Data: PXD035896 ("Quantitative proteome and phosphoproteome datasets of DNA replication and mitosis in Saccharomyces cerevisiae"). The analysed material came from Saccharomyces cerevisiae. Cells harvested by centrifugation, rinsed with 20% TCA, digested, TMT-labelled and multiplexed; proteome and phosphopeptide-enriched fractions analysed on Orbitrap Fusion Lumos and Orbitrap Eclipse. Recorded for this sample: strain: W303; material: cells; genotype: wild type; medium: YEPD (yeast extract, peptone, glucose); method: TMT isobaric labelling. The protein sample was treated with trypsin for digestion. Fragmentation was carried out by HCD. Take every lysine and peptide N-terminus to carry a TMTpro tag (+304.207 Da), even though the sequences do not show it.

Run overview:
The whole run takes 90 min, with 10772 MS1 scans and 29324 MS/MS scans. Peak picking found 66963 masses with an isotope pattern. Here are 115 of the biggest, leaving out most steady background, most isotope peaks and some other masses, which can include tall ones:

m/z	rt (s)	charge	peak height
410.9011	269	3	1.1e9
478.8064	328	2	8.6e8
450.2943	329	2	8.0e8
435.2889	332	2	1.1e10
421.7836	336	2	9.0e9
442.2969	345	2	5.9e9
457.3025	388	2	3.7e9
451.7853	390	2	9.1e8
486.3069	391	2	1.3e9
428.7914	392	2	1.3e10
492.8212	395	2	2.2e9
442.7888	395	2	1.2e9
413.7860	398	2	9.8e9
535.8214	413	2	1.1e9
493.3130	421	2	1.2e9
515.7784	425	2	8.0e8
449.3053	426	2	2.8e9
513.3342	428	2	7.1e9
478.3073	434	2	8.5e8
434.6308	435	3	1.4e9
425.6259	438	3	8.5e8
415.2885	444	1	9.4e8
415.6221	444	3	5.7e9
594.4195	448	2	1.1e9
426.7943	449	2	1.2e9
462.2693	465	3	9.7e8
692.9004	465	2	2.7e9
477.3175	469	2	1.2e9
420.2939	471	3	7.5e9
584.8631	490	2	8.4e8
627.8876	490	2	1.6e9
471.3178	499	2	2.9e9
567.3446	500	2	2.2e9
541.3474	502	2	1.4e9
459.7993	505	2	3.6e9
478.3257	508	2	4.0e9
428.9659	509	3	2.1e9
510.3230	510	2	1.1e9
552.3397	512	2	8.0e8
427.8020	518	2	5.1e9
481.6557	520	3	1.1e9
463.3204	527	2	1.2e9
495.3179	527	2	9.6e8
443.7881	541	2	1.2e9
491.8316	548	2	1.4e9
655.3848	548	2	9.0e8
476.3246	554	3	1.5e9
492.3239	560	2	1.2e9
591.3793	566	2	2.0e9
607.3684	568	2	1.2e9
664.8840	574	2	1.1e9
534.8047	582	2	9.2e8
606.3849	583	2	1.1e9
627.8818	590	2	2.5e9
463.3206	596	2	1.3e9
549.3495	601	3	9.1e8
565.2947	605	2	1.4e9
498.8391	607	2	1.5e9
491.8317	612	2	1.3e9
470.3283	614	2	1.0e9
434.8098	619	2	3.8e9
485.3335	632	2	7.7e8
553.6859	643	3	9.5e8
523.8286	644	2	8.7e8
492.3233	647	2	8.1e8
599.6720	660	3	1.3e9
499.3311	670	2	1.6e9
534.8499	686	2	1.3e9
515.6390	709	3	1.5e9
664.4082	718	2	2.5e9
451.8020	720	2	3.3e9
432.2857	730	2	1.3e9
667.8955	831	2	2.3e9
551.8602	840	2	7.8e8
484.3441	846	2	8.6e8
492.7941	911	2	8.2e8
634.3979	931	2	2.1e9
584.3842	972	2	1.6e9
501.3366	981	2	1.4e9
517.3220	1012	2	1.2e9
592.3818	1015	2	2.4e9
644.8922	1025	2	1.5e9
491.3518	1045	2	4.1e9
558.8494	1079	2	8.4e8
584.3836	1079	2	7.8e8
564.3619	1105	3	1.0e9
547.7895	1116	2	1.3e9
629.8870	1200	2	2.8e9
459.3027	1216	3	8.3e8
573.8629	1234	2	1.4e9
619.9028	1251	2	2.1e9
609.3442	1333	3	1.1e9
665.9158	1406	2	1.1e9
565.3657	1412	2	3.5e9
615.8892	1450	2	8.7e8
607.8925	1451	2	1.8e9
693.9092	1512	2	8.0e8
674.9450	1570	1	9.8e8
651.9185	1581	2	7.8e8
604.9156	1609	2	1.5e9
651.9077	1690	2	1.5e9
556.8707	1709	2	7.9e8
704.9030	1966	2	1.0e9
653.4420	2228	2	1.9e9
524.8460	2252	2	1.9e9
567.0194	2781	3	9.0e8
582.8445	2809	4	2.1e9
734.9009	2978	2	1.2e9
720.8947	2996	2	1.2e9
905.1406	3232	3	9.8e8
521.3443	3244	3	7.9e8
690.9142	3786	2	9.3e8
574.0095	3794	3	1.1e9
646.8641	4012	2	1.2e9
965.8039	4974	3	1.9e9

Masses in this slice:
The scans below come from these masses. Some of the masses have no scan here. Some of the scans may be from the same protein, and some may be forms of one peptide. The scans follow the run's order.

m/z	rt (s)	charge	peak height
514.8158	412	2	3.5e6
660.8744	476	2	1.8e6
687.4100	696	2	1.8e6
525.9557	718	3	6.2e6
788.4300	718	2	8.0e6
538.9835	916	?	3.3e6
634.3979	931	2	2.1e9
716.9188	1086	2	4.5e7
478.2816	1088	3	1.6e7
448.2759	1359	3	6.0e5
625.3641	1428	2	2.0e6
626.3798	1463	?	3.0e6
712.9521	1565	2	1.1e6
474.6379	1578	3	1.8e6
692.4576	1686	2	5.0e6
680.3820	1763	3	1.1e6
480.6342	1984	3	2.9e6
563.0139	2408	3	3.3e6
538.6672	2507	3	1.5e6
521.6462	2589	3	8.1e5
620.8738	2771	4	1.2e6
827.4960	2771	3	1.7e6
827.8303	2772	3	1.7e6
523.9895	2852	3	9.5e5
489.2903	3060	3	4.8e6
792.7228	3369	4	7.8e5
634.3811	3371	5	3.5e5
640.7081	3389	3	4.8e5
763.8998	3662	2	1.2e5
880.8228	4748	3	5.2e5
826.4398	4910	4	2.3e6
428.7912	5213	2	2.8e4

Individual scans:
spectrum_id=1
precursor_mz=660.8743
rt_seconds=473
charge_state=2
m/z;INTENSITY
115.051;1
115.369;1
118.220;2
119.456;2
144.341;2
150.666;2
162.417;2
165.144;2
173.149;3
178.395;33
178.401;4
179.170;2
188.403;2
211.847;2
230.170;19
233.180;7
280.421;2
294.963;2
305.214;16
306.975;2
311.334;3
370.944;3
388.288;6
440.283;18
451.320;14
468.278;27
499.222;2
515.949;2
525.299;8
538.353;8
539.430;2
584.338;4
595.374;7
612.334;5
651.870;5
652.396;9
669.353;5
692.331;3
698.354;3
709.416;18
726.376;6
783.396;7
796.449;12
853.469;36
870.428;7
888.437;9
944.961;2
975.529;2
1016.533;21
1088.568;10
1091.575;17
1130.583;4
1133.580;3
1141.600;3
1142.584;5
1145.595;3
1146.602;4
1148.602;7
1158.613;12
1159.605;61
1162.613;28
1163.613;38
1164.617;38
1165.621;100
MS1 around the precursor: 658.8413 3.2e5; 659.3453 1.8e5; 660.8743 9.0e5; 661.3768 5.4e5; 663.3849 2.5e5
Assignment: YGSGGGSK (99%)
From: Keratin, type II cytoskeletal 2 epidermal (KRT2, P35908, Homo sapiens) (or a close relative), a common contaminant
Fragment ions: [(305.214, "tag ion"), (440.283, "a1"), (451.320, "y1"), (468.278, "b1"), (525.299, "b2"), (538.353, "y2"), (584.338, "a3"), (595.374, "y3"), (612.334, "b3"), (651.870, "precursor-H2O²⁺"), (652.396, "y4"), (669.353, "b4"), (709.416, "y5"), (726.376, "b5"), (783.396, "b6"), (796.449, "y6"), (853.469, "y7"), (870.428, "b7")]

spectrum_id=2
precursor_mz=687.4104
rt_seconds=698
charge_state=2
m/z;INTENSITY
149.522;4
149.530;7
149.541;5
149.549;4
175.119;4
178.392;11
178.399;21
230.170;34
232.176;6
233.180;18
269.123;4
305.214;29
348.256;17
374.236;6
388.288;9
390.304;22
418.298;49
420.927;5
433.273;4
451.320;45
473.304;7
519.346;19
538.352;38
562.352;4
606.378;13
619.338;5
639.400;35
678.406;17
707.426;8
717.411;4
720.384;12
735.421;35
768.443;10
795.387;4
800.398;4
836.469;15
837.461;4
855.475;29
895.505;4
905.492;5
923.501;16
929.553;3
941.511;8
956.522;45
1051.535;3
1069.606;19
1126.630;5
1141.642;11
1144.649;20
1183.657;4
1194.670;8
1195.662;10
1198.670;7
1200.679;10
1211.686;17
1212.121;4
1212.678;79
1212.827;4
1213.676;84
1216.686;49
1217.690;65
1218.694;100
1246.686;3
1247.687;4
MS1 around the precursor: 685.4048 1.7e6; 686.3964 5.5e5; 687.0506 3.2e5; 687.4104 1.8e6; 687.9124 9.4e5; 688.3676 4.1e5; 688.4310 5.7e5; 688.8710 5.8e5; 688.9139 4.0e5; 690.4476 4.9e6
Assignment: LTSETSK (99%)
From: Uncharacterized protein YGR017W (YGR017W, P53210)
Fragment ions: [(305.214, "tag ion"), (390.304, "a1"), (418.298, "b1"), (451.320, "y1"), (519.346, "b2"), (538.352, "y2"), (606.378, "b3"), (639.400, "y3"), (678.406, "precursor-H2O²⁺"), (707.426, "a4"), (717.411, "b4-H2O"), (735.421, "b4"), (768.443, "y4"), (836.469, "b5"), (837.461, "y5-H2O"), (855.475, "y5"), (895.505, "a6"), (905.492, "b6-H2O"), (923.501, "b6"), (956.522, "y6")]

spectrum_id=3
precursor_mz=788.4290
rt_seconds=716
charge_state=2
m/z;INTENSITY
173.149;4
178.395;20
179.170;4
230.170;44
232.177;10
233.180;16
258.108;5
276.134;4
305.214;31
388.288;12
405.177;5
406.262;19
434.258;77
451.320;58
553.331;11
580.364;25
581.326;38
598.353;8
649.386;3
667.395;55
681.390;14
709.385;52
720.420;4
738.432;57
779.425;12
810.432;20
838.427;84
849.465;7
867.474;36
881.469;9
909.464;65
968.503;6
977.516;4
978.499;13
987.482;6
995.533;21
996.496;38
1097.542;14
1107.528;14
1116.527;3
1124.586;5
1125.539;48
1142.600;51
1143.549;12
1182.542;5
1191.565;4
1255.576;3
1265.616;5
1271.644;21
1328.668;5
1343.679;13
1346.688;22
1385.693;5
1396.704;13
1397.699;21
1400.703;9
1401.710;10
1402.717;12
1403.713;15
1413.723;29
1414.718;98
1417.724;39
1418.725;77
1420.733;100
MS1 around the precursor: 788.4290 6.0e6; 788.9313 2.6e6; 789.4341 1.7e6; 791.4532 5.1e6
Assignment: EFQEASEK (99%)
From: Tyrosine--tRNA ligase, cytoplasmic (TYS1, P36421)
Fragment ions: [(258.108, "internal-QE"), (276.134, "internal-FQ"), (305.214, "tag ion"), (405.177, "internal-FQE"), (406.262, "a1"), (434.258, "b1"), (451.320, "y1"), (553.331, "a2"), (580.364, "y2"), (581.326, "b2"), (649.386, "y3-H2O"), (667.395, "y3"), (681.390, "a3"), (709.385, "b3"), (720.420, "y4-H2O"), (738.432, "y4"), (779.425, "precursor-H2O²⁺"), (810.432, "a4"), (838.427, "b4"), (849.465, "y5-H2O"), (867.474, "y5"), (881.469, "a5"), (909.464, "b5"), (968.503, "a6"), (977.516, "y6-H2O"), (995.533, "y6"), (996.496, "b6"), (1097.542, "a7"), (1107.528, "b7-H2O"), (1124.586, "y7-H2O"), (1125.539, "b7"), (1142.600, "y7")]

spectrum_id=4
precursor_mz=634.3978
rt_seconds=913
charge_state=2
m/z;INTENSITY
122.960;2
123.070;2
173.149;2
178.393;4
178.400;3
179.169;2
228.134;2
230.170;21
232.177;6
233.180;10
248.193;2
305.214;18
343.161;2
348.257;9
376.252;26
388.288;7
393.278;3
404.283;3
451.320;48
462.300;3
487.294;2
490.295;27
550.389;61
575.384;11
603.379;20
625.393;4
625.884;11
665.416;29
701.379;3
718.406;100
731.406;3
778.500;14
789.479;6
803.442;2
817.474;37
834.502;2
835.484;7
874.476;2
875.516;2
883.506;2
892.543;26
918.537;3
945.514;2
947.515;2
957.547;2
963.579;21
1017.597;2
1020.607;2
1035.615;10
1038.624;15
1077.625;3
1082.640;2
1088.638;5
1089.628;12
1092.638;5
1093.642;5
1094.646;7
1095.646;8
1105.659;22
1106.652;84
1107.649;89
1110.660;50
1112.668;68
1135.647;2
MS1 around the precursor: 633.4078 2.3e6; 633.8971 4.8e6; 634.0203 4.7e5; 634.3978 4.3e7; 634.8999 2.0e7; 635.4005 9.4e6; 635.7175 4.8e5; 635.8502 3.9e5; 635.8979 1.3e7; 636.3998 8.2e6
Assignment: unknown

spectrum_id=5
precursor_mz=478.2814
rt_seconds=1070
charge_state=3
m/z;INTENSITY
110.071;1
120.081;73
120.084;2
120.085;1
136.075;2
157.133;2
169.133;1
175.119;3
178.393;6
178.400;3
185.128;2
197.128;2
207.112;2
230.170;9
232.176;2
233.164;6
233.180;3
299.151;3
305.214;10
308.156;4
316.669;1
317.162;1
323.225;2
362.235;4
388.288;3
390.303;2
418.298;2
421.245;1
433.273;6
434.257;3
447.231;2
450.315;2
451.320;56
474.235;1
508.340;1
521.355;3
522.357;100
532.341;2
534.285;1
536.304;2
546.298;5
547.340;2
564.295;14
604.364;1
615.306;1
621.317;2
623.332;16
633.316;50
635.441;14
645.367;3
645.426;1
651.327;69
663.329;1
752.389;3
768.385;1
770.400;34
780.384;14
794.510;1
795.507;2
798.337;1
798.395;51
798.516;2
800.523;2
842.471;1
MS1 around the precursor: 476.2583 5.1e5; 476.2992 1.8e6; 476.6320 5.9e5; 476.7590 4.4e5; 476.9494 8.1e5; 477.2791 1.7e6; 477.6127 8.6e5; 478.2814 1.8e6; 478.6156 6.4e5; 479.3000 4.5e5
Assignment: GDSSFIAK (99%)
From: Cytochrome c oxidase subunit 5A, mitochondrial (COX5A, P00424)
Fragment ions: [(120.081, "Imm-F"), (157.133, "internal-IA-CO"), (185.128, "internal-IA"), (305.214, "tag ion"), (362.235, "b1"), (451.320, "y1"), (522.357, "y2"), (536.304, "y7²⁺"), (564.295, "b3"), (623.332, "a4"), (633.316, "b4-H2O"), (635.441, "y3"), (651.327, "b4"), (770.400, "a5"), (780.384, "b5-H2O"), (798.395, "b5")]

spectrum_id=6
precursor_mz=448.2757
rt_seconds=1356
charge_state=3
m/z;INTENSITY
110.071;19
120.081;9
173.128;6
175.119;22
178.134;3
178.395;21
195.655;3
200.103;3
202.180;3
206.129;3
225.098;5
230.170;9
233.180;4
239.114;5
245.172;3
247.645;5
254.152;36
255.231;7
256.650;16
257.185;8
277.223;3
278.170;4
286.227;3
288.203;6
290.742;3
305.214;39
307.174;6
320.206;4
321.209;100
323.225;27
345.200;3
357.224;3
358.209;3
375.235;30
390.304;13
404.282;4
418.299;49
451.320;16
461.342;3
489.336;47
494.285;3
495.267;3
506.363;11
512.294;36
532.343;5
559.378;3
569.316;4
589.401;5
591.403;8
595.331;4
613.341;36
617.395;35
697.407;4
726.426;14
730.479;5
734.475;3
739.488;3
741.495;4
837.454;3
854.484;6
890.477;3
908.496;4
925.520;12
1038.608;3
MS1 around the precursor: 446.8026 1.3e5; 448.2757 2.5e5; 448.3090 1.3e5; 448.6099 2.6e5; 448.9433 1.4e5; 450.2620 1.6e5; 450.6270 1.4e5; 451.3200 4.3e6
Assignment: LAQLTHSLR (99%)
From: Mediator of RNA polymerase II transcription subunit 8 (MED8, P38304)
Fragment ions: [(110.071, "Imm-H"), (175.119, "y1"), (200.103, "internal-AQ"), (225.098, "internal-HS"), (239.114, "internal-TH"), (247.645, "y4-H2O²⁺"), (256.650, "y4²⁺"), (288.203, "y2"), (305.214, "tag ion"), (307.174, "y5²⁺"), (357.224, "y3-H2O"), (358.209, "y3-NH3"), (375.235, "y3"), (390.304, "a1"), (418.299, "b1"), (461.342, "a2"), (489.336, "b2"), (494.285, "y4-H2O"), (495.267, "y4-NH3"), (512.294, "y4"), (589.401, "a3"), (595.331, "y5-H2O"), (613.341, "y5"), (617.395, "b3"), (726.426, "y6"), (730.479, "b4"), (837.454, "y7-NH3"), (854.484, "y7"), (908.496, "y8-NH3"), (925.520, "y8")]

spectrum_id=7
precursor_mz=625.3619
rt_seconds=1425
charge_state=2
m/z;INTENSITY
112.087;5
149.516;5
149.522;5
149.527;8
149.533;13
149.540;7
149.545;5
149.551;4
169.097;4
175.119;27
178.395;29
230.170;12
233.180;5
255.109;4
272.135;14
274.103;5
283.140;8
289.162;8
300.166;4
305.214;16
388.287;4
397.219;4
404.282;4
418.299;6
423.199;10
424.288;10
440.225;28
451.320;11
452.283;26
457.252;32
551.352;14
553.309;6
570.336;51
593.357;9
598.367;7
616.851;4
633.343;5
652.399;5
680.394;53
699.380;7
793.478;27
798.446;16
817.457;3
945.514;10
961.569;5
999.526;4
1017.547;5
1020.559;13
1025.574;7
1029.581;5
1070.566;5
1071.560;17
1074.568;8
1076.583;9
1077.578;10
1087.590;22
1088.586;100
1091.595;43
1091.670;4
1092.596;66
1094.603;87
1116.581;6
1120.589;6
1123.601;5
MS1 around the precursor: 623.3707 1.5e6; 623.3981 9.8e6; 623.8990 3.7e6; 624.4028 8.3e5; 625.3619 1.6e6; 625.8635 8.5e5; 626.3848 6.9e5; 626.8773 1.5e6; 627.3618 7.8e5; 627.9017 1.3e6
Assignment: FVEIPANR (90%)
From: Phosducin-like protein 2 (PLP2, Q12017)
Fragment ions: [(112.087, "Imm-R-NH3"), (175.119, "y1"), (272.135, "y2-NH3"), (283.140, "internal-PAN"), (289.162, "y2"), (305.214, "tag ion"), (424.288, "a1"), (440.225, "y4-NH3"), (452.283, "b1"), (457.252, "y4"), (551.352, "b2"), (553.309, "y5-NH3"), (570.336, "y5"), (616.851, "precursor-NH3²⁺"), (652.399, "a3"), (680.394, "b3"), (699.380, "y6"), (793.478, "b4"), (798.446, "y7"), (961.569, "b6")]

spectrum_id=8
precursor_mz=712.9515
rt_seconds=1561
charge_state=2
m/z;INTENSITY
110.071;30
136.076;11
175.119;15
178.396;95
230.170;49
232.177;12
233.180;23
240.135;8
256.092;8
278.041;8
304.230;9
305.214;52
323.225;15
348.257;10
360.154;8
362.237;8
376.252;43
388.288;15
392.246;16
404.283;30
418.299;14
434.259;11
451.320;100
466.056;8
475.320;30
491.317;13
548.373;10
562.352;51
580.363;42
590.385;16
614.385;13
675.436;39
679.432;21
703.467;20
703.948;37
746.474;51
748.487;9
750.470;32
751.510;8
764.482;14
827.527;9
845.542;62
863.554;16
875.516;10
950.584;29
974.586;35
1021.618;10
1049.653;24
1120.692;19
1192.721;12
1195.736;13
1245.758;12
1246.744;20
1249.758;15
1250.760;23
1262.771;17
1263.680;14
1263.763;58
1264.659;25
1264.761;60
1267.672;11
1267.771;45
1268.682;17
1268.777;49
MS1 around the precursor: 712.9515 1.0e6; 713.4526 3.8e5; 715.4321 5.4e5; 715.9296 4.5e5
Assignment: AVSLAVEK (99%)
From: T-complex protein 1 subunit eta (CCT7, P42943)
Fragment ions: [(305.214, "tag ion"), (348.257, "a1"), (376.252, "b1"), (451.320, "y1"), (475.320, "b2"), (562.352, "b3"), (580.363, "y2"), (675.436, "b4"), (679.432, "y3"), (703.948, "precursor-H2O²⁺"), (746.474, "b5"), (750.470, "y4"), (827.527, "b6-H2O"), (845.542, "b6"), (863.554, "y5"), (950.584, "y6"), (974.586, "b7"), (1049.653, "y7")]

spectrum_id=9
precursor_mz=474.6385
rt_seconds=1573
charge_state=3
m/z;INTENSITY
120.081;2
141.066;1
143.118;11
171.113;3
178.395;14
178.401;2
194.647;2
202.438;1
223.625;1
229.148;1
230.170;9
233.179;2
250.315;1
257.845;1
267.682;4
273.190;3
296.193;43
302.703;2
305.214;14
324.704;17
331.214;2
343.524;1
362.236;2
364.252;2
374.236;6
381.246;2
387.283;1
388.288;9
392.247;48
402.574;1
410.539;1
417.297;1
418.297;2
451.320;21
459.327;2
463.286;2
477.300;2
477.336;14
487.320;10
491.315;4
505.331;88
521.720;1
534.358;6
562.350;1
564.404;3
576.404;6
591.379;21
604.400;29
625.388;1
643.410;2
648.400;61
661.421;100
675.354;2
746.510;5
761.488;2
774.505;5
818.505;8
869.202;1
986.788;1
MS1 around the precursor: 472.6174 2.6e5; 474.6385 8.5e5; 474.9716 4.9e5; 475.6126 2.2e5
Assignment: SLVGLGGT(-h2o)K (90%)
From: Keratin, type II cytoskeletal 2 epidermal (KRT2, P35908, Homo sapiens) (or a close relative), a common contaminant
Fragment ions: [(141.066, "internal-GT(-h2o)"), (143.118, "internal-GL-CO"), (171.113, "internal-GL"), (267.682, "y2²⁺"), (296.193, "y3²⁺"), (305.214, "tag ion"), (324.704, "y4²⁺"), (364.252, "a1"), (381.246, "y5²⁺"), (392.247, "b1"), (451.320, "y1"), (477.336, "a2"), (487.320, "b2-H2O"), (505.331, "b2"), (534.358, "y2"), (576.404, "a3"), (591.379, "y3"), (604.400, "b3"), (643.410, "b4-H2O"), (648.400, "y4"), (661.421, "b4"), (746.510, "a5"), (761.488, "y5"), (774.505, "b5"), (818.505, "y6")]

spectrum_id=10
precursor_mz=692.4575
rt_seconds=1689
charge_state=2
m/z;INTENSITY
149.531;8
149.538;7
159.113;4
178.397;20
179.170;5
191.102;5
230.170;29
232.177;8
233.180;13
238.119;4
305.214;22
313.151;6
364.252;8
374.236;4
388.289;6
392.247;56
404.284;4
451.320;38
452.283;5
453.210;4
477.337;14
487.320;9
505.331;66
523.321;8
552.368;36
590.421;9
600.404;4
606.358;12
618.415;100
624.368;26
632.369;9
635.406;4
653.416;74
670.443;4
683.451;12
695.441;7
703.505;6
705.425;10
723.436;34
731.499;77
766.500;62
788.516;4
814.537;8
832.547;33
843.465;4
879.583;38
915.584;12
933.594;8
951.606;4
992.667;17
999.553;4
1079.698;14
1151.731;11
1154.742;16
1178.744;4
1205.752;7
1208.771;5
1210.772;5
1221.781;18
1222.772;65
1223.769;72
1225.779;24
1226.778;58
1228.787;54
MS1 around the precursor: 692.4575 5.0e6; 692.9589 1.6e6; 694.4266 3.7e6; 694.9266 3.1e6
Assignment: SILITTK (65%); alternatively SIIITTK (30%)
From: Mannose-6-phosphate isomerase (PMI40, P29952) (or a close relative)
Fragment ions for the leading candidate: [(305.214, "tag ion"), (364.252, "a1"), (392.247, "b1"), (451.320, "y1"), (477.337, "a2"), (487.320, "b2-H2O"), (505.331, "b2"), (552.368, "y2"), (590.421, "a3"), (600.404, "b3-H2O"), (618.415, "b3"), (635.406, "y3-H2O"), (653.416, "y3"), (683.451, "precursor-H2O²⁺"), (703.505, "a4"), (731.499, "b4"), (766.500, "y4"), (814.537, "b5-H2O"), (832.547, "b5"), (879.583, "y5"), (915.584, "b6-H2O"), (933.594, "b6"), (992.667, "y6")]

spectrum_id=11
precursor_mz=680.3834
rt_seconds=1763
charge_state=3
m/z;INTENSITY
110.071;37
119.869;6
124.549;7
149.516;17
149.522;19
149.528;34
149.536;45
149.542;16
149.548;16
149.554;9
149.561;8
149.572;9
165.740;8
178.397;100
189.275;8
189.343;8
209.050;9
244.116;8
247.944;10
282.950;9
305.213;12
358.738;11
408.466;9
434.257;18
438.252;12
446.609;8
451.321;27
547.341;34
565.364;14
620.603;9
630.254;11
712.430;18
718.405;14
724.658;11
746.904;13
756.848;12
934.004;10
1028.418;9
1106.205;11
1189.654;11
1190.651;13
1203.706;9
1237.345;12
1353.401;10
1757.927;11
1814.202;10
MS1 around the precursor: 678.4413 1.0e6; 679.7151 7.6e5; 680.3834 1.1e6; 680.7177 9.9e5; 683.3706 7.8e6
Assignment: unknown

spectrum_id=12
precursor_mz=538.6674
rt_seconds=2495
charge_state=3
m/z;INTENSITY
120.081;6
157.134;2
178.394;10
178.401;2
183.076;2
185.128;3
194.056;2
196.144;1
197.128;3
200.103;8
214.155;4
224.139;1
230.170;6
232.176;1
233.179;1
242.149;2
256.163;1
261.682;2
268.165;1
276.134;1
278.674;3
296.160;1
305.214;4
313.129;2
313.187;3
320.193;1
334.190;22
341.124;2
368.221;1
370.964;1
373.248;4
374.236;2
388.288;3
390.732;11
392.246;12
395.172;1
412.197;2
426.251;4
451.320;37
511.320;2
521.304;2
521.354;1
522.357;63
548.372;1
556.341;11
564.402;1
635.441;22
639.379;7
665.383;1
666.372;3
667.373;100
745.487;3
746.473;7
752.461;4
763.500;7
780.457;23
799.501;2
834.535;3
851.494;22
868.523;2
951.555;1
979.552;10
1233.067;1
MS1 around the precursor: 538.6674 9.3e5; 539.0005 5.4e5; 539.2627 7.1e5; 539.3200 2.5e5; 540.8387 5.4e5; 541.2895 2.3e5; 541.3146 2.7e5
Assignment: SFQIAQLAK (99%)
From: Cytochrome c oxidase assembly protein COX20, mitochondrial (COX20, Q04935)
Fragment ions: [(120.081, "Imm-F"), (157.134, "internal-IA-CO"), (185.128, "internal-IA"), (200.103, "internal-AQ"), (214.155, "internal-QI-CO"), (242.149, "internal-QI"), (261.682, "y2²⁺"), (276.134, "internal-FQ"), (305.214, "tag ion"), (313.187, "internal-QIA"), (392.246, "b1"), (451.320, "y1"), (511.320, "a2"), (521.304, "b2-H2O"), (522.357, "y2"), (635.441, "y3"), (639.379, "a3"), (667.373, "b3"), (745.487, "y4-H2O"), (746.473, "y4-NH3"), (752.461, "a4"), (763.500, "y4"), (780.457, "b4"), (834.535, "y5"), (851.494, "b5"), (951.555, "a6"), (979.552, "b6")]

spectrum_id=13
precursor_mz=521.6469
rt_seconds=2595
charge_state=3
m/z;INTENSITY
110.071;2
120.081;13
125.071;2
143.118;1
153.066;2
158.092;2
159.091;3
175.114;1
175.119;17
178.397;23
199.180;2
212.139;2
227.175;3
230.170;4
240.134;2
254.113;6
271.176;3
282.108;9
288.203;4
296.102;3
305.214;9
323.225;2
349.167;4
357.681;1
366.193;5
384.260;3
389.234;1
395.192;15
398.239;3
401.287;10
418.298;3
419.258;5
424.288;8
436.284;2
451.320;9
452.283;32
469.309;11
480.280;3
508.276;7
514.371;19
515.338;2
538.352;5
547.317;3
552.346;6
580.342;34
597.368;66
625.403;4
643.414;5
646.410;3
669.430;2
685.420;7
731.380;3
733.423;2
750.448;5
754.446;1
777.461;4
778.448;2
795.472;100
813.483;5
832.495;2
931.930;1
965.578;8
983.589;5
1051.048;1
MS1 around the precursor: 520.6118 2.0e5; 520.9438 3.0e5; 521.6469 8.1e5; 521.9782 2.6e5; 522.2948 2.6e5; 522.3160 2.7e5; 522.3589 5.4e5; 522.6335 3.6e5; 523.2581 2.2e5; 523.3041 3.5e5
Assignment: no confident match

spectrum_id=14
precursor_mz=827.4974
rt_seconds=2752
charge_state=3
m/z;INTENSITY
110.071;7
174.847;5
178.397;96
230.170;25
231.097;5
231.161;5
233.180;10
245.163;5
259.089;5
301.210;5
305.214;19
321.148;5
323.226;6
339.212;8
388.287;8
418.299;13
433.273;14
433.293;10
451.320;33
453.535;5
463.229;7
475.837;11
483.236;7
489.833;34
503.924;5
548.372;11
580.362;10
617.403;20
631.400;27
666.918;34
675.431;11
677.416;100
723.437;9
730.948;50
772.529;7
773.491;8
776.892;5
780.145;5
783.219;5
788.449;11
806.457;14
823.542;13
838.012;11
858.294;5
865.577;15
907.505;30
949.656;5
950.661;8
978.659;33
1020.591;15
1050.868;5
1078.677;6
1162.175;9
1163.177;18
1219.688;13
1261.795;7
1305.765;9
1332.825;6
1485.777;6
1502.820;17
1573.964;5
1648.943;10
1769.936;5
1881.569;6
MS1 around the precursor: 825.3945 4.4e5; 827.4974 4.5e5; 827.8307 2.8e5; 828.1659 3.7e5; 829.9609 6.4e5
Assignment: QKLPWAQLTEPEK (99%)
From: Cytochrome c oxidase subunit 5A, mitochondrial (COX5A, P00424)
Fragment ions: [(231.097, "internal-TE"), (305.214, "tag ion"), (339.212, "y3²⁺"), (433.273, "b1"), (433.293, "b2²⁺"), (451.320, "y1"), (483.236, "internal-PWAQ"), (489.833, "b3²⁺"), (580.362, "y2"), (631.400, "b5²⁺"), (666.918, "b6²⁺"), (677.416, "y3"), (730.948, "b7²⁺"), (788.449, "y4-H2O"), (806.457, "y4"), (838.012, "b9²⁺"), (865.577, "b2"), (907.505, "y5"), (950.661, "a3"), (978.659, "b3"), (1020.591, "y6"), (1219.688, "y8"), (1261.795, "b5"), (1332.825, "b6"), (1502.820, "y10"), (1573.964, "b8")]

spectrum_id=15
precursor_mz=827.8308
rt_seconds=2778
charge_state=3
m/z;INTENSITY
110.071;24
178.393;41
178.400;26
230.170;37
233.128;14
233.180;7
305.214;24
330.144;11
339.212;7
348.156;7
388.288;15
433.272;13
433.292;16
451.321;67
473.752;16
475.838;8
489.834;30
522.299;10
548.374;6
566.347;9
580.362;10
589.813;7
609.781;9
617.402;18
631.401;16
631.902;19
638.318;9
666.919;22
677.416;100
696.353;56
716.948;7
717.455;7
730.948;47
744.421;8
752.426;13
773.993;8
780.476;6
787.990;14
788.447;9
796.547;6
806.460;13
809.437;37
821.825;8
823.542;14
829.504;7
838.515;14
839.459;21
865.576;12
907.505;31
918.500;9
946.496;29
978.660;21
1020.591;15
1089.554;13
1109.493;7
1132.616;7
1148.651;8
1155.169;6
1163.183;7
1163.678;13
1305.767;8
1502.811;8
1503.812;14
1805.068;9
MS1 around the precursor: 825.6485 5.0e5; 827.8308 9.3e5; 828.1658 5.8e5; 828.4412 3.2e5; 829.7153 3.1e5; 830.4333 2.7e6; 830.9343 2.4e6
Assignment: QKLPWAQLTEPEK at M+1 (99%)
From: Cytochrome c oxidase subunit 5A, mitochondrial (COX5A, P00424)
Fragment ions: [(305.214, "tag ion"), (339.212, "y3²⁺"), (433.272, "b1"), (433.292, "b2²⁺"), (451.321, "y1"), (489.834, "b3²⁺"), (580.362, "y2"), (631.401, "b5²⁺"), (631.902, "b5²⁺ iso1"), (666.919, "b6²⁺"), (677.416, "y3"), (730.948, "b7²⁺"), (788.447, "y4-H2O"), (806.460, "y4"), (821.825, "precursor-NH3³⁺"), (829.504, "b9-NH3²⁺"), (865.576, "b2"), (907.505, "y5"), (978.660, "b3"), (1020.591, "y6"), (1148.651, "y7"), (1502.811, "y10"), (1503.812, "y10 iso1")]

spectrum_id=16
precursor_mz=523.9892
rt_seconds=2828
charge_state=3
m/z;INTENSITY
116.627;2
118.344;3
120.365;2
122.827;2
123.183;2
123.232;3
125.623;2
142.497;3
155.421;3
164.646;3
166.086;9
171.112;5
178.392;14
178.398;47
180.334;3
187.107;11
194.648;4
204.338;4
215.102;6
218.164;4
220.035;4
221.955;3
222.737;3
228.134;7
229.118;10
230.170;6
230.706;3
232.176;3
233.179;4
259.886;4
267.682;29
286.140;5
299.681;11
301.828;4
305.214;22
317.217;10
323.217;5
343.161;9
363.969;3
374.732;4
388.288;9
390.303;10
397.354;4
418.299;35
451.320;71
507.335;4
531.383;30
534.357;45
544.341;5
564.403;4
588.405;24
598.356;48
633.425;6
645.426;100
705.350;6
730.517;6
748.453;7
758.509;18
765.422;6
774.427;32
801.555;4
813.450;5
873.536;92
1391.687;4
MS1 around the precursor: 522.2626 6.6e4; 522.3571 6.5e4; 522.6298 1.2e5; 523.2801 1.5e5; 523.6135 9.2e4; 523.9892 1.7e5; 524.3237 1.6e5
Assignment: LLGGLDVM(ox)K (99%)
From: Large ribosomal subunit protein uL22m (MRPL22, P53881)
Fragment ions: [(171.112, "internal-LG"), (187.107, "internal-DV-CO"), (215.102, "internal-DV"), (228.134, "internal-LGG"), (229.118, "internal-LD"), (267.682, "y2-CH4SO²⁺"), (286.140, "internal-GLD"), (299.681, "y2²⁺"), (305.214, "tag ion"), (343.161, "internal-GGLD"), (390.303, "a1"), (418.299, "b1"), (451.320, "y1"), (531.383, "b2"), (534.357, "y2-CH4SO"), (588.405, "b3"), (598.356, "y2"), (633.425, "y3-CH4SO"), (645.426, "b4"), (730.517, "a5"), (748.453, "y4-CH4SO"), (758.509, "b5"), (873.536, "b6")]

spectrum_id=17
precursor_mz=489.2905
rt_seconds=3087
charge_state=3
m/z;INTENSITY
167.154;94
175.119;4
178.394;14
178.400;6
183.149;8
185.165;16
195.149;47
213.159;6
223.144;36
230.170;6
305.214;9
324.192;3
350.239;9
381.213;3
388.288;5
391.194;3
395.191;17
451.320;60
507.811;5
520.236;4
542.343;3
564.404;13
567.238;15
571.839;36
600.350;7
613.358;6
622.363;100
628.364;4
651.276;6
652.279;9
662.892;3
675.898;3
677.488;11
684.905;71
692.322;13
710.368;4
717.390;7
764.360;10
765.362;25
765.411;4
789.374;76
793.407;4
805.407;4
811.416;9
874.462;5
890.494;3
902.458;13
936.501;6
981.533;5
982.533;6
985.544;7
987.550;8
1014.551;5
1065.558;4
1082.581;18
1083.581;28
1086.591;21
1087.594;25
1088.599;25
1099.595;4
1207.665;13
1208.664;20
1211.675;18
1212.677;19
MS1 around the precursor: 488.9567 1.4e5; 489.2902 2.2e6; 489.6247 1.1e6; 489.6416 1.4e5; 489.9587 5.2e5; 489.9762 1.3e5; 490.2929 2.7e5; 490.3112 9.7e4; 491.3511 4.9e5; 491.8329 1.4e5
Assignment: no peptide assigned

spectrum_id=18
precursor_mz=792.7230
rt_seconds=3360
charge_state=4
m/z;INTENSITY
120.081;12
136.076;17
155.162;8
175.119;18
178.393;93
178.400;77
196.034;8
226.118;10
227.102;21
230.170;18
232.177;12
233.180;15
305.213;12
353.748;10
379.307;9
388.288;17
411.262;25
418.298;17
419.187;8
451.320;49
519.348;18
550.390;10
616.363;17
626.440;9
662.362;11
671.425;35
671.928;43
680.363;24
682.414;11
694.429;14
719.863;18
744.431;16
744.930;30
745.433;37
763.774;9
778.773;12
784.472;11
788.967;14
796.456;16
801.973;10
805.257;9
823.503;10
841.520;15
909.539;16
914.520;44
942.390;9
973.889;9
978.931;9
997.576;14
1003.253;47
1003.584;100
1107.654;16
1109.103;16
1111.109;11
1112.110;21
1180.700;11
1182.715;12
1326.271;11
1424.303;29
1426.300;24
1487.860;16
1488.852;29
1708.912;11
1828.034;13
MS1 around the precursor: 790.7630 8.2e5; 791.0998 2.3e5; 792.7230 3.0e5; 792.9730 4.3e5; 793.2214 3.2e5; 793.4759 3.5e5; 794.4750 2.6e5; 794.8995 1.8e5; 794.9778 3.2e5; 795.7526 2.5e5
Assignment: TIYNLKPELPQGVGLDDVKR (95%)
From: nitroreductase FRM2 (FRM2, P37261)
Fragment ions: [(136.076, "Imm-Y"), (175.119, "y1"), (305.213, "tag ion"), (353.748, "y3²⁺"), (411.262, "y4²⁺"), (519.348, "b2"), (671.425, "b6²⁺"), (671.928, "b6²⁺ iso1"), (682.414, "b3"), (744.431, "y11²⁺"), (784.472, "b8²⁺"), (796.456, "b4"), (909.539, "b5"), (1107.654, "b15-H2O²⁺"), (1487.860, "y11")]

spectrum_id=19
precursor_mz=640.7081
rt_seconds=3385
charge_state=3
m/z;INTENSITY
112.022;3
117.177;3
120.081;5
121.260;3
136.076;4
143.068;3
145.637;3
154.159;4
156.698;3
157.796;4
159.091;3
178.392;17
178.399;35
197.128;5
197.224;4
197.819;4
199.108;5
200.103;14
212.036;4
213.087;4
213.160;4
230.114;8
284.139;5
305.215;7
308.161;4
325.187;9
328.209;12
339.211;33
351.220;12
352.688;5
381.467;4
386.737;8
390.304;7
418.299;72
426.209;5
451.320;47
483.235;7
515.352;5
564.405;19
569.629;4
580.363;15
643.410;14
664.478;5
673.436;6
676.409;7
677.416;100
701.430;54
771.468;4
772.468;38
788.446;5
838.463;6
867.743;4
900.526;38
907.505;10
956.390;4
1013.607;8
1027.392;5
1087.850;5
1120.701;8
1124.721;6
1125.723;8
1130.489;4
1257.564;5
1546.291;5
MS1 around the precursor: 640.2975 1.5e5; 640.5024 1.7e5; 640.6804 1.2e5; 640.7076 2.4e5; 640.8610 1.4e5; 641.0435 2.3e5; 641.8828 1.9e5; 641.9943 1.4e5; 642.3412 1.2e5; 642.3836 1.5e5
Against scan 14, the neutral mass is about 560.37 Da lighter. Recurring here: that scan's y1, y2, y3, y3²⁺ and y5. Shifted by that mass: that scan's b3 to 418.299 (b1 here), b5 to 701.430 (b3 here), b6 to 772.468 (b4 here), b8 to 1013.607 (b6 here).
Assignment: LPWAQLTEPEK (99%)
From: Cytochrome c oxidase subunit 5A, mitochondrial (COX5A, P00424)
Fragment ions: [(159.091, "Imm-W"), (200.103, "internal-AQ"), (284.139, "internal-PW"), (305.215, "tag ion"), (339.211, "y3²⁺"), (390.304, "a1"), (418.299, "b1"), (451.320, "y1"), (483.235, "internal-PWAQ"), (515.352, "b2"), (580.363, "y2"), (673.436, "a3"), (677.416, "y3"), (701.430, "b3"), (772.468, "b4"), (788.446, "y4-H2O"), (900.526, "b5"), (907.505, "y5"), (1013.607, "b6")]

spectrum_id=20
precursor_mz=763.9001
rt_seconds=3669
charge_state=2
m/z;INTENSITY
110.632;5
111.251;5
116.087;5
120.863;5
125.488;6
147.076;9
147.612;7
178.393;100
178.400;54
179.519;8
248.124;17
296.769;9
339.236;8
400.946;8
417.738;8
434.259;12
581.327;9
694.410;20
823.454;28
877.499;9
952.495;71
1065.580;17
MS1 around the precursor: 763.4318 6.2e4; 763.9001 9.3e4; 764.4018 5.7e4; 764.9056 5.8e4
Assignment: EFLEEIVDTQ (99%)
From: SAGA complex subunit SUS1 (SUS1, Q6WNK7)
Fragment ions: [(147.076, "y1"), (248.124, "y2"), (434.259, "b1"), (581.327, "b2"), (694.410, "b3"), (823.454, "b4"), (952.495, "b5"), (1065.580, "b6")]

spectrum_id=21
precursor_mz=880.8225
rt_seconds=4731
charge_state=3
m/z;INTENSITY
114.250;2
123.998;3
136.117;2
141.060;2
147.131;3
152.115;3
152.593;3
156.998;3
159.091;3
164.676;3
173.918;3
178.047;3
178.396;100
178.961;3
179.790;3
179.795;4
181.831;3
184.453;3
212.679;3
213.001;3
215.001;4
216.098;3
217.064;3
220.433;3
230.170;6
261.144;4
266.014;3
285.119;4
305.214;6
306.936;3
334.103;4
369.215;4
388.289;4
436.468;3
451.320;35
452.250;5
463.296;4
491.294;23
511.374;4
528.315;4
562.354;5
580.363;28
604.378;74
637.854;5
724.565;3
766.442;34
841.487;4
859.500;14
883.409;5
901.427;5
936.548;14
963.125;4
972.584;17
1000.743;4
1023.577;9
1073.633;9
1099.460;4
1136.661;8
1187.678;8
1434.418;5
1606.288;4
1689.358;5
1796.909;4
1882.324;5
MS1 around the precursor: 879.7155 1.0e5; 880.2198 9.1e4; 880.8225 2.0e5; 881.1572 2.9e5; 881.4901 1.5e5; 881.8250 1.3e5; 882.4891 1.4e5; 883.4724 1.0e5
Assignment: WIPGTLTNSTEISGIWEK (99%)
From: Small ribosomal subunit protein uS2m (MRP4, P32902)
Fragment ions: [(159.091, "Imm-W"), (216.098, "internal-TN"), (305.214, "tag ion"), (369.215, "internal-IPGT"), (451.320, "y1"), (463.296, "a1"), (491.294, "b1"), (562.354, "y2-H2O"), (580.363, "y2"), (604.378, "b2"), (766.442, "y3"), (841.487, "b5-H2O"), (859.500, "b5"), (936.548, "y5"), (972.584, "b6"), (1023.577, "y6"), (1073.633, "b7"), (1136.661, "y7"), (1187.678, "b8")]

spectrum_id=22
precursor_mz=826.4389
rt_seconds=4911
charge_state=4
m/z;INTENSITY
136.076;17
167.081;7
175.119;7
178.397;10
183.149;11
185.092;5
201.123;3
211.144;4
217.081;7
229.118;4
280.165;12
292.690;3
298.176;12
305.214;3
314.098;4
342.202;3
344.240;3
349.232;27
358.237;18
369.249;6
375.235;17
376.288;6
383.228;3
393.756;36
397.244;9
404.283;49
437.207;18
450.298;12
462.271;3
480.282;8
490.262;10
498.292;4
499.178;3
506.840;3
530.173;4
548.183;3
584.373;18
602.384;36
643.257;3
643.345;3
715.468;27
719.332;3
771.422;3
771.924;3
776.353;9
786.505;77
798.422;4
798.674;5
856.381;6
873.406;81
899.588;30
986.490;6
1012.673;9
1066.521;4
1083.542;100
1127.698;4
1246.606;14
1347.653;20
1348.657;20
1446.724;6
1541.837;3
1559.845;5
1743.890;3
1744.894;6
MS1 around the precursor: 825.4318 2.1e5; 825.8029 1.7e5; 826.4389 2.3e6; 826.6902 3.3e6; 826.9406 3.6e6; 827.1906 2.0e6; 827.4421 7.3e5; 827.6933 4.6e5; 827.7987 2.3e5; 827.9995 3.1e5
Assignment: VPTIAIIDTDSEPSLVTYPIPGNDDSLR (99%)
From: Small ribosomal subunit protein uS2m (MRP4, P32902)
Fragment ions: [(136.076, "Imm-Y"), (167.081, "internal-PS-H2O"), (175.119, "y1"), (183.149, "internal-PI-CO"), (185.092, "internal-PS"), (201.123, "internal-SL"), (211.144, "internal-PI"), (217.081, "internal-DT"), (229.118, "internal-ID"), (280.165, "internal-PSL-H2O"), (298.176, "internal-PSL"), (305.214, "tag ion"), (342.202, "internal-IID"), (375.235, "y3"), (376.288, "a1"), (383.228, "internal-PTIA"), (397.244, "internal-PSLV"), (404.283, "b1"), (437.207, "y8²⁺"), (490.262, "y4"), (498.292, "internal-PSLVT"), (499.178, "internal-PGNDD"), (584.373, "b3-H2O"), (602.384, "b3"), (715.468, "b4"), (719.332, "y6"), (776.353, "y7"), (786.505, "b5"), (856.381, "y8-NH3"), (873.406, "y8"), (899.588, "b6"), (986.490, "y9"), (1012.673, "b7"), (1066.521, "y10-NH3"), (1083.542, "y10"), (1127.698, "b8"), (1246.606, "y11"), (1347.653, "y12"), (1348.657, "y12 iso1"), (1446.724, "y13"), (1541.837, "b12-H2O"), (1559.845, "b12"), (1743.890, "y16"), (1744.894, "y16 iso1")]

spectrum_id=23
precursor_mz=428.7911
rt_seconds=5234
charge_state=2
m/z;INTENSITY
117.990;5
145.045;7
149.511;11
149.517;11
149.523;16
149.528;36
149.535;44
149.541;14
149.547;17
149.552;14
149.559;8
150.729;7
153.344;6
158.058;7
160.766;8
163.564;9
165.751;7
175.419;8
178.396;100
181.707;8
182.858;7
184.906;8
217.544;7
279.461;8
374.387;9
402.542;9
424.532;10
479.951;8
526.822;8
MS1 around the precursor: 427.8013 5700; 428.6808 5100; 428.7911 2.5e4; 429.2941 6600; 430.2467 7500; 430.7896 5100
Assignment: unassigned

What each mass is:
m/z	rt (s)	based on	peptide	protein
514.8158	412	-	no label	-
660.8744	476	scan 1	YGSGGGSK	KRT2 of Homo sapiens (or a close relative), a contaminant
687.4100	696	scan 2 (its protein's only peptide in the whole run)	LTSETSK	YGR017W (rests on one peptide)
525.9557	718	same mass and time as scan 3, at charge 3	EFQEASEK	TYS1
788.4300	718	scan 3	EFQEASEK	TYS1
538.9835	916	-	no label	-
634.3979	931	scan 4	no label	-
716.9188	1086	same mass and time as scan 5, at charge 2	GDSSFIAK	COX5A
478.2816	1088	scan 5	GDSSFIAK	COX5A
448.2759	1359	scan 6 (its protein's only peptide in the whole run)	LAQLTHSLR	MED8 (rests on one peptide)
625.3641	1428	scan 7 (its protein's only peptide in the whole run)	FVEIPANR	PLP2 (rests on one peptide)
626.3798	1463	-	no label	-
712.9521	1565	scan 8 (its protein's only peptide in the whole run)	AVSLAVEK	CCT7 (rests on one peptide)
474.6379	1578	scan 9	SLVGLGGT(-h2o)K	KRT2 of Homo sapiens (or a close relative), a contaminant
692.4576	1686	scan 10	SILITTK (I or L uncertain)	PMI40 (or a close relative)
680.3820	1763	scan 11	no label	-
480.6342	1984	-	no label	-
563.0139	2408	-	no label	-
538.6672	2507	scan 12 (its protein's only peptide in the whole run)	SFQIAQLAK	COX20 (rests on one peptide)
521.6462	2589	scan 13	no label	-
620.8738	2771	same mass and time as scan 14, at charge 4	QKLPWAQLTEPEK	COX5A
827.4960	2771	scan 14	QKLPWAQLTEPEK	COX5A
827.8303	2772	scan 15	QKLPWAQLTEPEK at M+1	COX5A
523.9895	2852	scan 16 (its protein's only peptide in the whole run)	LLGGLDVM(ox)K	MRPL22 (rests on one peptide)
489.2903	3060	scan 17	no label	-
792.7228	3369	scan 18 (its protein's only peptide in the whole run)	TIYNLKPELPQGVGLDDVKR	FRM2 (rests on one peptide)
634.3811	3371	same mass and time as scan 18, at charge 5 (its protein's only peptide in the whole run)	TIYNLKPELPQGVGLDDVKR	FRM2 (rests on one peptide)
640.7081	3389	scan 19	LPWAQLTEPEK	COX5A
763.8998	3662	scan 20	EFLEEIVDTQ	SUS1
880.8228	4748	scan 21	WIPGTLTNSTEISGIWEK	MRP4
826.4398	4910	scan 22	VPTIAIIDTDSEPSLVTYPIPGNDDSLR	MRP4
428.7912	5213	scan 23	no label	-

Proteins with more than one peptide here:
- Scans 1 and 9: 2 peptides of Keratin, type II cytoskeletal 2 epidermal (KRT2, P35908, Homo sapiens), a common contaminant. These scans cover residues 62-70 and 573-580 of its 639 residues.
- Scans 5, 14, 15 and 19: 3 peptides of Cytochrome c oxidase subunit 5A, mitochondrial (COX5A, P00424). These scans cover residues 57-69 and 90-97 of its 153 residues.
- Scans 21 and 22: 2 peptides of Small ribosomal subunit protein uS2m (MRP4, P32902). These scans cover residues 275-292 and 340-367 of its 394 residues.